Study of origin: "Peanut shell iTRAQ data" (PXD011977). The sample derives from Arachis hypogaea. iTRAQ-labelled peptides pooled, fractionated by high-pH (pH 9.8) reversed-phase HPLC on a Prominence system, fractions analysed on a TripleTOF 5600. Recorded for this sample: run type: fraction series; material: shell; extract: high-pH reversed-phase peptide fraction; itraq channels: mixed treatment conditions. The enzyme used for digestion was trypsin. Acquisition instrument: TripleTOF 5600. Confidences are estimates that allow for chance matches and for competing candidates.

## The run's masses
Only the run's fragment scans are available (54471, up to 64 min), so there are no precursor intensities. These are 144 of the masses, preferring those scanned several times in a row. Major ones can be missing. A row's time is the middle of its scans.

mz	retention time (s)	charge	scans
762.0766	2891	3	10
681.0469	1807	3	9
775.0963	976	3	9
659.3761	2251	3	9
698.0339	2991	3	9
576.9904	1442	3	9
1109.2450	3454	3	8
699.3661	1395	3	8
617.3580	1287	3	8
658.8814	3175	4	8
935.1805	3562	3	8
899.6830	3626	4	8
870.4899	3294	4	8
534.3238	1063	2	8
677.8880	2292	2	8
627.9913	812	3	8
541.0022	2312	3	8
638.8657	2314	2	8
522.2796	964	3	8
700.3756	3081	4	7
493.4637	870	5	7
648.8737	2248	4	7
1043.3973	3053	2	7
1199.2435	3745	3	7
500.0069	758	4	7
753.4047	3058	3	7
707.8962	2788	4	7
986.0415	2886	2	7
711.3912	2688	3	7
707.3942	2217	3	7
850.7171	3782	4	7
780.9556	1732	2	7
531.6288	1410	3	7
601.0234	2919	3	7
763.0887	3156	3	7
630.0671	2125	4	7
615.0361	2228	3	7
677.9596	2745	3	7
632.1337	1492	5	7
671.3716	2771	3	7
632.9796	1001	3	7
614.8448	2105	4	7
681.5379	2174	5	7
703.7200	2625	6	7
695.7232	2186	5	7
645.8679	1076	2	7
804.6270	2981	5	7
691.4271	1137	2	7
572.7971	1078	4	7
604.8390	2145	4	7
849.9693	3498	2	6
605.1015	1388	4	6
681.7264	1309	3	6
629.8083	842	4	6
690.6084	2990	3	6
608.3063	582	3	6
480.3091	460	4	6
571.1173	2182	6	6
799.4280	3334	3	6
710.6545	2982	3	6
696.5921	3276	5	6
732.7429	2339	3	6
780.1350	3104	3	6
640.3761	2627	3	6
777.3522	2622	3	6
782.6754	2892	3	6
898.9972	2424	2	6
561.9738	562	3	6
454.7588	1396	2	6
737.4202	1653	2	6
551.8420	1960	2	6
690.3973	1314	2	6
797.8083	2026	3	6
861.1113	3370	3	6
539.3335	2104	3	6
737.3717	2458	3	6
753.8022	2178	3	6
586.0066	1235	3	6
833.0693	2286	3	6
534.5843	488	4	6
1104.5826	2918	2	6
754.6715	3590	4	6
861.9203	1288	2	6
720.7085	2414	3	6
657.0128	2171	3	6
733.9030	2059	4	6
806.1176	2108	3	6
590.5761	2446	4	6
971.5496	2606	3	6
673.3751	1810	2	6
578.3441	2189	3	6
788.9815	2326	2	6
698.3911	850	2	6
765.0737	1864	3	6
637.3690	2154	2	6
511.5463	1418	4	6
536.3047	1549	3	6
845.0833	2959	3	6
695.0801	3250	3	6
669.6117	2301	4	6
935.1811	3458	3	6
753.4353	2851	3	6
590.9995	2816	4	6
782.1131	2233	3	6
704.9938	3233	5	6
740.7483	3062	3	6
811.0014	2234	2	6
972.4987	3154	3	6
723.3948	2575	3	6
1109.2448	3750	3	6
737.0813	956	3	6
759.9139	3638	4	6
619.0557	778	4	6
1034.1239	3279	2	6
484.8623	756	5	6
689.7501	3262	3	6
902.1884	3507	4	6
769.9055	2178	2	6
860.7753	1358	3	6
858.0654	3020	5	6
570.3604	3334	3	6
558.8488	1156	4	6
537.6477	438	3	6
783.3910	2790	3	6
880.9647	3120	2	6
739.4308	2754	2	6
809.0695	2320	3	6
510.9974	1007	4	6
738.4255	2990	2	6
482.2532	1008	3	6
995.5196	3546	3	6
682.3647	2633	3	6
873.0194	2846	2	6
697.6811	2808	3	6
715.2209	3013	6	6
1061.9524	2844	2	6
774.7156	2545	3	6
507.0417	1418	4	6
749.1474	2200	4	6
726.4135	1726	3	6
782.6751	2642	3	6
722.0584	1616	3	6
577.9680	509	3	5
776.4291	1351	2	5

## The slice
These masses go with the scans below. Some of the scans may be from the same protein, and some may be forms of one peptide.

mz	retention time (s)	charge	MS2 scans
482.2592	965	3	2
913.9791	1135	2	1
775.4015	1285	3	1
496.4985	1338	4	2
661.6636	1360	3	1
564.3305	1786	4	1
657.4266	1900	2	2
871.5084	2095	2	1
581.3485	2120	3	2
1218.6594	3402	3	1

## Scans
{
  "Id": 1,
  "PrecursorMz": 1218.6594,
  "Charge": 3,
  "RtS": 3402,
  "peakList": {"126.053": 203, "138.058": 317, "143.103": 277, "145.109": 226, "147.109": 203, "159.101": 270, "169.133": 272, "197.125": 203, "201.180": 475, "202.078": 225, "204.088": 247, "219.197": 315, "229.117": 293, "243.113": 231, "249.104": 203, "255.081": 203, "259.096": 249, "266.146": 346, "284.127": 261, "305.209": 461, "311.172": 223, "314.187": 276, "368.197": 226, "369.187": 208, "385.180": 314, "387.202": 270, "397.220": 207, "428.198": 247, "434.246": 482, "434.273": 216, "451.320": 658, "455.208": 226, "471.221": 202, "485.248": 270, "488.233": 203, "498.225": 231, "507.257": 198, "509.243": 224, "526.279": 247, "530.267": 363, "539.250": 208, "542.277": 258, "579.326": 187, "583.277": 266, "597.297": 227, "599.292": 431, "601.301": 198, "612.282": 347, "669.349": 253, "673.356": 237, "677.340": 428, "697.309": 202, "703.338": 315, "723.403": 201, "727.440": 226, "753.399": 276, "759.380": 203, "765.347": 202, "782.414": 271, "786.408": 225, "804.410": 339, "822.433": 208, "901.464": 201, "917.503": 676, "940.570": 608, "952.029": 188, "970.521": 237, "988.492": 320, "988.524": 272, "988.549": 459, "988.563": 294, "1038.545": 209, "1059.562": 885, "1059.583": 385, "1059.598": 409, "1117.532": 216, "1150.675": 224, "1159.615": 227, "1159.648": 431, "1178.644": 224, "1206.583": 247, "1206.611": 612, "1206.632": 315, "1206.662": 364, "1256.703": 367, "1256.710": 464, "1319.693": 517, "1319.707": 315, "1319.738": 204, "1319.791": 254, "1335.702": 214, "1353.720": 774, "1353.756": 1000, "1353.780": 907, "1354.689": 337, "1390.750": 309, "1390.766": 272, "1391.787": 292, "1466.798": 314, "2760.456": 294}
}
Identified fragments:
b8: 1059.562
y9: 1353.720
b6: 917.503
y1: 451.320
y8: 1256.703
b5: 804.410
b9: 1206.632
b10: 1319.707
y10: 1466.798
b11: 1390.750
b7: 988.524
b7-18: 970.521
y7: 1159.615
y3: 727.440
b5-18: 786.408
y9-18: 1335.702
Best candidate: [iTRAQ8plex]-EGPDTIAAFIAEPVMGAGGVIPPPATYFEK[iTRAQ8plex]
Estimated confidence: 90%
Source protein: Uncharacterized protein (Ahy_A03g016212, A0A445E2J6)

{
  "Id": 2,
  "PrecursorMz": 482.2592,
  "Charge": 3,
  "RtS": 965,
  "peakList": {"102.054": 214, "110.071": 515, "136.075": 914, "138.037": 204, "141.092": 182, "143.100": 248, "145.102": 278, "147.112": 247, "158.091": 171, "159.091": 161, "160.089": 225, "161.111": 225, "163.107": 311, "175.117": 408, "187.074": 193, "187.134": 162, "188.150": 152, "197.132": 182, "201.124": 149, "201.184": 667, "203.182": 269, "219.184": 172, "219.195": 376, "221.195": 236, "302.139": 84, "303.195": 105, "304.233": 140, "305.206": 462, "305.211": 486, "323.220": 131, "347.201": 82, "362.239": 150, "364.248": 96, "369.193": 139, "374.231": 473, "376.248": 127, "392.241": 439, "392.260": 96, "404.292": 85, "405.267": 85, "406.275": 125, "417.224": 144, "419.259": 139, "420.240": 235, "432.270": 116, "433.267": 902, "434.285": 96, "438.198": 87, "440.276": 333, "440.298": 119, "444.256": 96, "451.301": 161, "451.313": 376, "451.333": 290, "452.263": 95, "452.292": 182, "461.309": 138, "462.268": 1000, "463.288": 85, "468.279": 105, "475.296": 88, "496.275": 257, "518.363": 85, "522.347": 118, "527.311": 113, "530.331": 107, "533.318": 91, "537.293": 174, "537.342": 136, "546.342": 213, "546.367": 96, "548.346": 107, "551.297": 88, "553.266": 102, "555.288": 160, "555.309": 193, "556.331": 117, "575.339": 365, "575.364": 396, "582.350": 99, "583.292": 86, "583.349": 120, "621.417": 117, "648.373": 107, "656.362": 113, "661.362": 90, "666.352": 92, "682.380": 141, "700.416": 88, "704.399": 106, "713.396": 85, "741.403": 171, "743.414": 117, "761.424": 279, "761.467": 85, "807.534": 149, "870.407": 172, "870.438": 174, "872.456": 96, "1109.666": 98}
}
Identified fragments:
y4: 462.268
imm. Y: 136.075
cleaved tag: 305.211
b1: 392.241
y1: 175.117
y7: 761.424
imm. E: 102.054
b2: 555.309
b2-18: 537.293
b5: 870.407
y1-17: 158.091
y7-18: 743.414
a3: 656.362
a2: 527.311
y6: 704.399
y8-18: 872.456
y4-18: 444.256
a1: 364.248
b3-18: 666.352
Best candidate: [iTRAQ8plex]-SYEGEISSLR
Estimated confidence: 99%
Source protein: GB1/RHD3-type G domain-containing protein (Ahy_A03g011504, A0A445DQX3)

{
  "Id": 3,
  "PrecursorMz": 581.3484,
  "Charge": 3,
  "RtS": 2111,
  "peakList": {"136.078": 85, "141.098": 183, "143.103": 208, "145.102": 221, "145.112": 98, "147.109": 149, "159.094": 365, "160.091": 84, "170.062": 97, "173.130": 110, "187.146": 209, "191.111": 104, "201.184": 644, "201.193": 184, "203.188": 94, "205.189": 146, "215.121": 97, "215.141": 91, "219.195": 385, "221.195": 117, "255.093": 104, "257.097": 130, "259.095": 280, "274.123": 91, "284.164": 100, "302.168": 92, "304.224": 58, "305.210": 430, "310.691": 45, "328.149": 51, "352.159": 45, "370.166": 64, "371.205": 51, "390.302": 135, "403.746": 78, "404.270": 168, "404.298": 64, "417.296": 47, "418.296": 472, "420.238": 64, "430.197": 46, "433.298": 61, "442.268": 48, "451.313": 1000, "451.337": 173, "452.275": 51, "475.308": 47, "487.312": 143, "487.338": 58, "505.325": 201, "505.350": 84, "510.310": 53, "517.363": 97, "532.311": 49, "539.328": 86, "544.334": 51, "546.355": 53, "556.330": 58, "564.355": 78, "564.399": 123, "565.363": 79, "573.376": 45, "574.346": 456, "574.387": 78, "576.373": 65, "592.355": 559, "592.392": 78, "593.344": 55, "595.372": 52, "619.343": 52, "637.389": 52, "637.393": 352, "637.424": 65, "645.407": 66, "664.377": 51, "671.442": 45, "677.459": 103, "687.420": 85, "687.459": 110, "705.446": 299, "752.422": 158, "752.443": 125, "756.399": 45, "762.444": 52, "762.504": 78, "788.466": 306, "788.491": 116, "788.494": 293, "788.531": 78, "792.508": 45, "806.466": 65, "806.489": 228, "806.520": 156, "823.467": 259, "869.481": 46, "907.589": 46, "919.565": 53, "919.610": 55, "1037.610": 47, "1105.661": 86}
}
Identified fragments:
y1: 451.313
b3: 592.355
b1: 418.296
b3-18: 574.346
cleaved tag: 305.210
imm. W: 159.094
y2: 637.393
b4: 705.446
y4: 823.467
b5: 806.489
b2: 505.325
y3: 752.422
b2-18: 487.312
a1: 390.302
b5-18: 788.491
internal SIT: 302.168
b8: 1105.661
a3: 564.355
b6: 919.565
y6: 1037.610
y2-17^2: 310.691
Best candidate: [iTRAQ8plex]-LSSITIADWK[iTRAQ8plex]
Estimated confidence: 99%
Source protein: Leucine-rich repeat-containing N-terminal plant-type domain-containing protein (Ahy_A08g039096, A0A445BV85)

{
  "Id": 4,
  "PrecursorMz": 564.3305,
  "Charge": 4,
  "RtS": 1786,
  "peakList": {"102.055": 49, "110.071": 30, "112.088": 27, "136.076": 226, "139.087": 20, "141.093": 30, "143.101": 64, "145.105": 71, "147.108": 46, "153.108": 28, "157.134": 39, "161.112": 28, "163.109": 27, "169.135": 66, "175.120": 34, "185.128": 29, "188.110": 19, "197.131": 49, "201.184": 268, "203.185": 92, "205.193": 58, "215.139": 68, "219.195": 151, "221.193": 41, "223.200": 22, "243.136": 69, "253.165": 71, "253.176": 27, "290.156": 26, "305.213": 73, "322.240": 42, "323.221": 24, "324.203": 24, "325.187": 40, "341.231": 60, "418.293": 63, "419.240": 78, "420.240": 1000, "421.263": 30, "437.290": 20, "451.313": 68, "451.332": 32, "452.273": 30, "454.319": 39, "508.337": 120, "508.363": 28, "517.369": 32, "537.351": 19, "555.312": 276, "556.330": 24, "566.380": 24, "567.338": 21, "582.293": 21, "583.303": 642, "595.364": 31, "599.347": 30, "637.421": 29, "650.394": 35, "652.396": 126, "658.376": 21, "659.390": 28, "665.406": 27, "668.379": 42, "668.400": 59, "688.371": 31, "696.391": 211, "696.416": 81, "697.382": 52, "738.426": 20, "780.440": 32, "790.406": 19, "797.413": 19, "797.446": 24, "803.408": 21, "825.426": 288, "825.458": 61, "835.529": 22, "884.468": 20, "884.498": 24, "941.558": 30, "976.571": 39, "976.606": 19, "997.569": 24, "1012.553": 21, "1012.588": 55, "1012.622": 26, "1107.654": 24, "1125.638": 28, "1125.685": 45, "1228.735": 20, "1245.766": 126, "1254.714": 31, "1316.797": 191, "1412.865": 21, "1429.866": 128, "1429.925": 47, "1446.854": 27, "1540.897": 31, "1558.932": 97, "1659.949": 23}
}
Identified fragments:
b1: 420.240
b2: 583.303
b4: 825.426
a2: 555.312
imm. Y: 136.076
b3: 696.391
y10: 1316.797
y11: 1429.866
y9: 1245.766
y4: 652.396
y2: 508.337
y12: 1558.932
cleaved tag: 305.213
internal LE: 243.136
internal LE-28: 215.139
y1: 451.313
internal ALR: 341.231
a3: 668.400
imm. E: 102.055
internal PVQ: 325.187
internal LA-28: 157.134
y7: 976.571
y10-17^2: 650.394
y5: 780.440
y12-18: 1540.897
y3: 595.364
internal LA: 185.128
imm. R-17: 112.088
b12: 1659.949
y11-17: 1412.865
y9-17: 1228.735
Best candidate: [iTRAQ8plex]-DYLELALRPVQGSGK[iTRAQ8plex]
Estimated confidence: 99%
Source protein: GB1/RHD3-type G domain-containing protein (Ahy_A03g011504, A0A445DQX3)

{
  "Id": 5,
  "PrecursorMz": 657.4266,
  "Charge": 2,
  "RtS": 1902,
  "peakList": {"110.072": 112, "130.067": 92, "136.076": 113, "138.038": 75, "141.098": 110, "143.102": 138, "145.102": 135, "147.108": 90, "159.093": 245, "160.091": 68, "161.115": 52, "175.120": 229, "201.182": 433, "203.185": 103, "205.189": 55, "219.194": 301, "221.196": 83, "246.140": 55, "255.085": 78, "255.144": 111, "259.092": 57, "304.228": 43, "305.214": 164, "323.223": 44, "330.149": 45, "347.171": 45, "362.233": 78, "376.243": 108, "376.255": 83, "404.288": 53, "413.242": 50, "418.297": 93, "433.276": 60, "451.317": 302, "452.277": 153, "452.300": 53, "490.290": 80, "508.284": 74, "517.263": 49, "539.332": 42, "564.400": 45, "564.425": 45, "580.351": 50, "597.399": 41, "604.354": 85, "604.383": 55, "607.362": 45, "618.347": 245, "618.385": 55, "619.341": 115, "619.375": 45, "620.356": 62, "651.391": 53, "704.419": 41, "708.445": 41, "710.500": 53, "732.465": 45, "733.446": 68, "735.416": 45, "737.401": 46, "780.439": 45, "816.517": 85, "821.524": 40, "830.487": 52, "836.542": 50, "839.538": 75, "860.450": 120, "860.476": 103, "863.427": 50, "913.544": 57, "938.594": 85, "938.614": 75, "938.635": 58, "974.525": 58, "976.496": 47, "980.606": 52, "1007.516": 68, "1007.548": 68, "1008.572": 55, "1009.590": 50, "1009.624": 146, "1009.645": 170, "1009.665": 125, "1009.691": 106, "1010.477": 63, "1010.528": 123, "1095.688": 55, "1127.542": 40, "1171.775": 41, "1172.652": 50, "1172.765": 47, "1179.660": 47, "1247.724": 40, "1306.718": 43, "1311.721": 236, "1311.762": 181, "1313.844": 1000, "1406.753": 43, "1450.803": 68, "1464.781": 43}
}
Identified fragments:
precursor: 1313.844
y1: 175.120
cleaved tag: 305.214
y2-17: 255.144
b5: 816.517
b3: 604.354
y8: 938.594
b1: 376.255
y7: 839.538
y6: 710.500
y5: 597.399
y7-18: 821.524
Best candidate: [iTRAQ8plex]-AVELVILPR
Estimated confidence: 90%
Source protein: Mg-protoporphyrin IX chelatase (Ahy_B05g078844, A0A444Z872)

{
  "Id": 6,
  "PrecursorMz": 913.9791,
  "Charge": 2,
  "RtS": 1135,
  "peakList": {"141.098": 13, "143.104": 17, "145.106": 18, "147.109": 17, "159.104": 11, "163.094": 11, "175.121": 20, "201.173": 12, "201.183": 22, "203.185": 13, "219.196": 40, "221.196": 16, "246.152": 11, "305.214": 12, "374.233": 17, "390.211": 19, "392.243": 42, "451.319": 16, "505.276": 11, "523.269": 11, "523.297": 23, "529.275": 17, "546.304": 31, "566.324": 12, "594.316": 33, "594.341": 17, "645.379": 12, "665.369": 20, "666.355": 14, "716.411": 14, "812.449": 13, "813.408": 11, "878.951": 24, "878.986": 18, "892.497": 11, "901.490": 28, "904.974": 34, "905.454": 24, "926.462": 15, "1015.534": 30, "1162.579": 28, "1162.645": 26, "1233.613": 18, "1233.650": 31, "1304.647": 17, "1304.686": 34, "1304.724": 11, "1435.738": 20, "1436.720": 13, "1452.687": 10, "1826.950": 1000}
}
Identified fragments:
b1: 392.243
y14: 1304.686
precursor-18^2: 904.974
b3: 594.316
y13: 1233.650
y6: 546.304
y11: 1015.534
y10: 901.490
y12: 1162.579
precursor-17^2: 905.454
b2: 523.297
y1: 175.121
y15: 1435.738
b4: 665.369
y4: 390.211
y6-17: 529.275
b6: 926.462
y8: 716.411
y9-18: 812.449
a3: 566.324
y7: 645.379
cleaved tag: 305.214
b2-18: 505.276
y9-17: 813.408
y2: 246.152
Best candidate: [iTRAQ8plex]-SMAAFNANAVGVGSAR
Estimated confidence: 99%
Source protein: GB1/RHD3-type G domain-containing protein (Ahy_A03g011504, A0A445DQX3)

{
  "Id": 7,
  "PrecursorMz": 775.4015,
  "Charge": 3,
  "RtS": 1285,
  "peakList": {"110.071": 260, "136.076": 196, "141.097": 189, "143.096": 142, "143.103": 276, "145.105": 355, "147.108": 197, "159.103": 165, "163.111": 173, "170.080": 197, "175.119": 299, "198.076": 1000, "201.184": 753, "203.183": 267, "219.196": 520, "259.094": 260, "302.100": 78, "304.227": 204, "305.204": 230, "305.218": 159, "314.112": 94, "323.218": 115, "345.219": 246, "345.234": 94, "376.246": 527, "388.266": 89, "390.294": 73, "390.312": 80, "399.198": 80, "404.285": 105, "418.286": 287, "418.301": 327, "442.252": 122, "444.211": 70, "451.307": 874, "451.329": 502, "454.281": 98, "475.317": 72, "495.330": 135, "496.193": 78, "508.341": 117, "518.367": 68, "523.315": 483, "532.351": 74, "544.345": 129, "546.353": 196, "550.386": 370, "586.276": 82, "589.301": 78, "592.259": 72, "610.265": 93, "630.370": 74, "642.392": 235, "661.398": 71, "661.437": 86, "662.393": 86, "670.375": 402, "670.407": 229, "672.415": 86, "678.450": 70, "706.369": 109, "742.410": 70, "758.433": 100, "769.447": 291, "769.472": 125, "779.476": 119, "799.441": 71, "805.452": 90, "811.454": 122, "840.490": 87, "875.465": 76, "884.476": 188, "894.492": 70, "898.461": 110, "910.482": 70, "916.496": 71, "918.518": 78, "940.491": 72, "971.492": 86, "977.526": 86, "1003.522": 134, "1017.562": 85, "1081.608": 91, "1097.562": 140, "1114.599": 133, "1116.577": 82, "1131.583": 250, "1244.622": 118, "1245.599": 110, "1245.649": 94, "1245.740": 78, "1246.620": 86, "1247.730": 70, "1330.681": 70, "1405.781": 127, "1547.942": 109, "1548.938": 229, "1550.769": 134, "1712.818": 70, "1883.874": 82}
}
Identified fragments:
y1: 451.307
b1: 376.246
b2: 523.315
b3: 670.375
y2: 550.386
b4: 769.447
a3: 642.392
b5: 884.476
b8-18: 1097.562
a2: 495.330
y4: 779.476
b9: 1244.622
b6: 971.492
y3: 678.450
Best candidate: [iTRAQ8plex]-AFFVN[Deamidated]SGSEAN[Deamidated]DTQVK[iTRAQ8plex]
Estimated confidence: 65%
Alternative assignments: [iTRAQ8plex]-AFFVN[Deamidated]SGSEANDTQVK[iTRAQ8plex] isolated at M+1, probability 35%
Deamidation and a 13C precursor both add about 1 Da.
Source protein: Uncharacterized protein (Ahy_A03g016212, A0A445E2J6)

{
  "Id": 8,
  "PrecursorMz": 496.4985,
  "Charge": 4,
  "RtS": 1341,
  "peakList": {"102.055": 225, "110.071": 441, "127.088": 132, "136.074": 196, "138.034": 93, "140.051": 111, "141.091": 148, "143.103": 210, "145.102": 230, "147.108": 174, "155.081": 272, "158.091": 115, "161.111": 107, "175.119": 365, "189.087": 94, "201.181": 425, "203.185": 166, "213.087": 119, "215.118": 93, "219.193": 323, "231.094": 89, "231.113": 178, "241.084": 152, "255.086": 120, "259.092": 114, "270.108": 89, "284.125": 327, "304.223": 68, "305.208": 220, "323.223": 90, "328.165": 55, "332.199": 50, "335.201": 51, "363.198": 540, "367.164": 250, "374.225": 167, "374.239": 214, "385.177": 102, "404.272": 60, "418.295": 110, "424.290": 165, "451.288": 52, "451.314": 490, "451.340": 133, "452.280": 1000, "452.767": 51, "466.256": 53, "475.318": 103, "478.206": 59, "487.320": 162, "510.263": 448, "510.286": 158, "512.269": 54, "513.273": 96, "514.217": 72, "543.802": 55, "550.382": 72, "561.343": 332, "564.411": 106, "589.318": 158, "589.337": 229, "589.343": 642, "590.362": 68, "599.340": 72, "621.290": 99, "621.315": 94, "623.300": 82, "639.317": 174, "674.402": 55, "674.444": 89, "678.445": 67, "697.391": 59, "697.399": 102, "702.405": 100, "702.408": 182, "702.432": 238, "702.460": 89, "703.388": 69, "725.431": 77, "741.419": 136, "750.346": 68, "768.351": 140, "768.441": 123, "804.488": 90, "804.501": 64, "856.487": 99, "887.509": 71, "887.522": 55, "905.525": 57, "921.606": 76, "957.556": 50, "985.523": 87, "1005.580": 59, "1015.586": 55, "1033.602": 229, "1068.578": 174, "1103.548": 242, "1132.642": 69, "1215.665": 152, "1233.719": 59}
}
Identified fragments:
b1: 452.280
b2: 589.343
y3: 363.198
y4: 510.263
imm. H: 110.071
y1: 175.119
a2: 561.343
internal PGE: 284.125
b3: 702.432
imm. E: 102.055
b7-18: 1068.578
y5: 639.317
a1: 424.290
y6: 768.351
y1-17: 158.091
y5-18: 621.290
b5: 856.487
b6: 985.523
internal PGETE: 514.217
y6-18: 750.346
b7^2: 543.802
Best candidate: [iTRAQ8plex]-FHLPGETEEEFSTR
Estimated confidence: 99%
Source protein: Uncharacterized protein (Ahy_A03g016212, A0A445E2J6)

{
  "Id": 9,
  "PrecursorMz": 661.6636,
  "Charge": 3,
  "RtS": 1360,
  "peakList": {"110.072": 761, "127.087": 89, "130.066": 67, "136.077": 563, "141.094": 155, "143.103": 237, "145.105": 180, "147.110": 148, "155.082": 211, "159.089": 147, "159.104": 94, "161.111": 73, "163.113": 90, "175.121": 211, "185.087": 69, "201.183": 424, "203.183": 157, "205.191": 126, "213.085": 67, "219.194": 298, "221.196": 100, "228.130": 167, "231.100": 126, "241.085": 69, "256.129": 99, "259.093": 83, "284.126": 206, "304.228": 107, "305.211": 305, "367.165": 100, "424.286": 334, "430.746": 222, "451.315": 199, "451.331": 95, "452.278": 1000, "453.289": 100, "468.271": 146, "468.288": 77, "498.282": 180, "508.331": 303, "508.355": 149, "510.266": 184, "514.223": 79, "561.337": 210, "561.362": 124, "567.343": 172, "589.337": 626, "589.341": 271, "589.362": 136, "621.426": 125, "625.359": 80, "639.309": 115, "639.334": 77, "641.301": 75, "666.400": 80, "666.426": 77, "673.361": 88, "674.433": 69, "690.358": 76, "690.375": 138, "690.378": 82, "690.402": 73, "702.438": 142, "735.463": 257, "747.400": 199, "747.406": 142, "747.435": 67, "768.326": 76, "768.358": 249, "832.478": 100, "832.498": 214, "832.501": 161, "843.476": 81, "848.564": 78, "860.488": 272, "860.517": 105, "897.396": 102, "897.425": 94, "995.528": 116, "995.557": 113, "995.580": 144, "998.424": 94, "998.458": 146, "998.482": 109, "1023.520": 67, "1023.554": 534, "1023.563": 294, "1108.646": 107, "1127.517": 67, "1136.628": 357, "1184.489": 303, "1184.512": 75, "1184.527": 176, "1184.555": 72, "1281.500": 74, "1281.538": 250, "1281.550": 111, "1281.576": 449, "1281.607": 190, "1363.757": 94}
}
The same neutral mass as scan 8, in a different charge state and at about the same time. The peaks in common include scan 8's b1, b2, y1, y4, y5 and y6.
Identified fragments:
b1: 452.278
imm. H: 110.072
a1: 424.286
cleaved tag: 305.211
b2: 589.341
y6: 768.358
y1: 175.121
a2: 561.337
internal PGE: 284.126
y4: 510.266
y8: 998.458
y5: 639.309
y11: 1281.550
y7: 897.396
y10: 1184.512
a3: 674.433
Best candidate: [iTRAQ8plex]-FHLPGETEEEFSTR
Estimated confidence: 99%
Source protein: Uncharacterized protein (Ahy_A03g016212, A0A445E2J6)

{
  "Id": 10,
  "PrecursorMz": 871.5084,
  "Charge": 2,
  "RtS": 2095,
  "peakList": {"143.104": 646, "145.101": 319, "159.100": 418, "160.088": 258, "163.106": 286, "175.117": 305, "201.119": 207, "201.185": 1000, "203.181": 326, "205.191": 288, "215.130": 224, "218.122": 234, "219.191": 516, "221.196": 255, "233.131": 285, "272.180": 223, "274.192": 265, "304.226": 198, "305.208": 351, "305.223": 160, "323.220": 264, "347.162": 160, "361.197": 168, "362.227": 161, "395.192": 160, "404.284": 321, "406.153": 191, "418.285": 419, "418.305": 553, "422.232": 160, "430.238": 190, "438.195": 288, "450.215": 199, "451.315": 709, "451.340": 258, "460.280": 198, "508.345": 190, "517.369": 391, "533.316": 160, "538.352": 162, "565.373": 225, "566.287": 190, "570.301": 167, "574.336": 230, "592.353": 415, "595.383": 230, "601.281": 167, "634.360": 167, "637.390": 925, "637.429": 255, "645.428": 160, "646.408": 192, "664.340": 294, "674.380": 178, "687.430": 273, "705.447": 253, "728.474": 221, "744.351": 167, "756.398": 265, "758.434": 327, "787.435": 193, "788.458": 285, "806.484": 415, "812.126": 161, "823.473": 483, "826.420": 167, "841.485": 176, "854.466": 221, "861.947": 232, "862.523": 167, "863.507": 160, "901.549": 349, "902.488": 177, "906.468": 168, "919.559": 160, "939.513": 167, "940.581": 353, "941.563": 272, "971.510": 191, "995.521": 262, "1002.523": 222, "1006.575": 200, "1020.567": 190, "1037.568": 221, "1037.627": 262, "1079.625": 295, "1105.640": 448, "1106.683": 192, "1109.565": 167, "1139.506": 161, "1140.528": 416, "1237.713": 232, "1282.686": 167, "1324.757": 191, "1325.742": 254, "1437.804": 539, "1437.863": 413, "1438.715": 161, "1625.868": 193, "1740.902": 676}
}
Same neutral mass as scan 3, in a different charge state and at about the same time. Shared peaks include that scan's b3, b4, b5, b6, b8, y1, y2 and y4.
Identified fragments:
y2: 637.390
y1: 451.315
b1: 418.305
y4: 823.473
b8: 1105.640
b3: 592.353
b5: 806.484
b6-18: 901.549
b4-18: 687.430
b4: 705.447
y8: 1237.713
y9: 1324.757
y6-17: 1020.567
precursor-18^2: 862.523
b6: 919.559
Best candidate: [iTRAQ8plex]-LSSITIADWK[iTRAQ8plex]
Estimated confidence: 90%
Source protein: Leucine-rich repeat-containing N-terminal plant-type domain-containing protein (Ahy_A08g039096, A0A445BV85)

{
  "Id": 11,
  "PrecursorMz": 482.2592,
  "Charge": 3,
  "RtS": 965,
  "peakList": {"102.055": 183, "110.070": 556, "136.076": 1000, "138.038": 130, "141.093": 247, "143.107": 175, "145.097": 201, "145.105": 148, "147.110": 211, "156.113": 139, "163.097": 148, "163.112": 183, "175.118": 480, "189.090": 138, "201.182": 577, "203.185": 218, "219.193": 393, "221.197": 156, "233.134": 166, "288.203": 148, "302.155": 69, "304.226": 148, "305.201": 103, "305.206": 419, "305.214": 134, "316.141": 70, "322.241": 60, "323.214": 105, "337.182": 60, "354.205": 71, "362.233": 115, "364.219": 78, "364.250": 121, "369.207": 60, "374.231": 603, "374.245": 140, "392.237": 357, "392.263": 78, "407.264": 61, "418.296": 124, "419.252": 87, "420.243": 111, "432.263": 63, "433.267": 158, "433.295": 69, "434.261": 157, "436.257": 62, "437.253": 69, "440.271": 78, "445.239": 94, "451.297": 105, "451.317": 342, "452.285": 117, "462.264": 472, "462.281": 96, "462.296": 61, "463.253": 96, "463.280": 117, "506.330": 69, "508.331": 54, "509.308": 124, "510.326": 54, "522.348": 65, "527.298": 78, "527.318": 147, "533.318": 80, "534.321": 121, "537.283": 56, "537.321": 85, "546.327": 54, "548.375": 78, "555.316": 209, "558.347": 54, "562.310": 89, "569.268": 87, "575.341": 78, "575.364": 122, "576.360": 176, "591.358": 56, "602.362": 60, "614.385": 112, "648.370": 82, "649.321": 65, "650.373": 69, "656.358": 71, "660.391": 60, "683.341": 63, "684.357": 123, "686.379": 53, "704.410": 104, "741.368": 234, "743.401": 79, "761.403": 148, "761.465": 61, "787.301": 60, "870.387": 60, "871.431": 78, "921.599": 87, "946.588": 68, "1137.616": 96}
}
Same precursor as scan 2 and at about the same time. Shared peaks include that scan's b1, b2, y1 and y4.
Identified fragments:
imm. Y: 136.076
y1: 175.118
y4: 462.264
b1: 392.237
b4: 741.368
b2: 555.316
imm. E: 102.055
y7: 761.403
y2: 288.203
a2: 527.318
b3: 684.357
a1: 364.250
y4-17: 445.239
y7-18: 743.401
y5: 575.341
a3: 656.358
y6-18: 686.379
Best candidate: [iTRAQ8plex]-SYEGEISSLR
Estimated confidence: 99%
Source protein: GB1/RHD3-type G domain-containing protein (Ahy_A03g011504, A0A445DQX3)

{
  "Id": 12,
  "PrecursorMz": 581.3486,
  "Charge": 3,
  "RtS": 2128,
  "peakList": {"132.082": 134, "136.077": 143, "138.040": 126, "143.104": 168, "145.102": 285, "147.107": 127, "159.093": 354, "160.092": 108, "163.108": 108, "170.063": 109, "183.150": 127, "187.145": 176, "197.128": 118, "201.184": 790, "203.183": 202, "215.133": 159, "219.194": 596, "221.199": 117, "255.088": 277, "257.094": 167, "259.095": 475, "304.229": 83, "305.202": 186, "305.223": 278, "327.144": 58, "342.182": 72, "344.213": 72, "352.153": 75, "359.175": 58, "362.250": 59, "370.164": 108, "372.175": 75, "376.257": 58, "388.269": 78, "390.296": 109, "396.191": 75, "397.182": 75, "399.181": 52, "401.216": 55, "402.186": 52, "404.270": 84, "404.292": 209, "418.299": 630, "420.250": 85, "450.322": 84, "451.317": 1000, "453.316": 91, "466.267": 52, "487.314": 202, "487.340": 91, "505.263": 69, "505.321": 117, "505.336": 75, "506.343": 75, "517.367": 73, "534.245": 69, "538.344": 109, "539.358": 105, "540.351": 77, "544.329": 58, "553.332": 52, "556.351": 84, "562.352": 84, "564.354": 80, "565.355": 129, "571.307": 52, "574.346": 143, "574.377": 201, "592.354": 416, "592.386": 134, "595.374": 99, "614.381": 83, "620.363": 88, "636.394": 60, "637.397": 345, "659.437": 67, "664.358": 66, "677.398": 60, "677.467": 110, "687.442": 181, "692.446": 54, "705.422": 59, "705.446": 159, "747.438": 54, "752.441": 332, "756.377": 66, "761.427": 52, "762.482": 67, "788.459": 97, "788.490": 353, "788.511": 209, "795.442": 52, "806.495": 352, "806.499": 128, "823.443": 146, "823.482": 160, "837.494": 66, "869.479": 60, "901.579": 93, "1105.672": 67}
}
Same precursor as scan 3 and at about the same time. Recurring here: that scan's b1, b2, b3, b4, b5, y1 and y2.
Identified fragments:
y1: 451.317
b1: 418.299
b3: 592.354
imm. W: 159.093
b5-18: 788.490
b5: 806.495
y2: 637.397
b2-18: 487.314
b4-18: 687.442
b4: 705.446
b3-18: 574.346
a1: 390.296
b6-18: 901.579
y2-17: 620.363
b2: 505.336
Best candidate: [iTRAQ8plex]-LSSITIADWK[iTRAQ8plex]
Estimated confidence: 99%
Source protein: Leucine-rich repeat-containing N-terminal plant-type domain-containing protein (Ahy_A08g039096, A0A445BV85)

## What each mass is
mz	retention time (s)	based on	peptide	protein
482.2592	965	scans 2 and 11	[iTRAQ8plex]-SYEGEISSLR	GB1/RHD3-type G domain-containing protein (A0A445DQX3)
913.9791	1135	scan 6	[iTRAQ8plex]-SMAAFNANAVGVGSAR	GB1/RHD3-type G domain-containing protein (A0A445DQX3)
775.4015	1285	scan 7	[iTRAQ8plex]-AFFVN[Deamidated]SGSEAN[Deamidated]DTQVK[iTRAQ8plex] (uncertain)	Uncharacterized protein (A0A445E2J6)
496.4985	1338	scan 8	[iTRAQ8plex]-FHLPGETEEEFSTR	Uncharacterized protein (A0A445E2J6)
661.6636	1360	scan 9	[iTRAQ8plex]-FHLPGETEEEFSTR	Uncharacterized protein (A0A445E2J6)
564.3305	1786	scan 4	[iTRAQ8plex]-DYLELALRPVQGSGK[iTRAQ8plex]	GB1/RHD3-type G domain-containing protein (A0A445DQX3)
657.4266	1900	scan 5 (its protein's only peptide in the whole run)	[iTRAQ8plex]-AVELVILPR	Mg-protoporphyrin IX chelatase (A0A444Z872) (rests on one peptide)
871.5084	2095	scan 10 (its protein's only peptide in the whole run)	[iTRAQ8plex]-LSSITIADWK[iTRAQ8plex]	Leucine-rich repeat-containing N-terminal plant-type domain-containing protein (A0A445BV85) (rests on one peptide)
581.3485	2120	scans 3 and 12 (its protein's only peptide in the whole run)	[iTRAQ8plex]-LSSITIADWK[iTRAQ8plex]	Leucine-rich repeat-containing N-terminal plant-type domain-containing protein (A0A445BV85) (rests on one peptide)
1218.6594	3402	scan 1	[iTRAQ8plex]-EGPDTIAAFIAEPVMGAGGVIPPPATYFEK[iTRAQ8plex]	Uncharacterized protein (A0A445E2J6)

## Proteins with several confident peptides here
- Scans 1, 7, 8 and 9: 3 peptides of Uncharacterized protein (Ahy_A03g016212, A0A445E2J6). These scans cover residues 162-177, 239-252 and 264-293 of its 512 residues.
- Scans 2, 4, 6 and 11: 3 peptides of GB1/RHD3-type G domain-containing protein (Ahy_A03g011504, A0A445DQX3). These scans cover residues 227-241, 388-403 and 727-736 of its 1060 residues.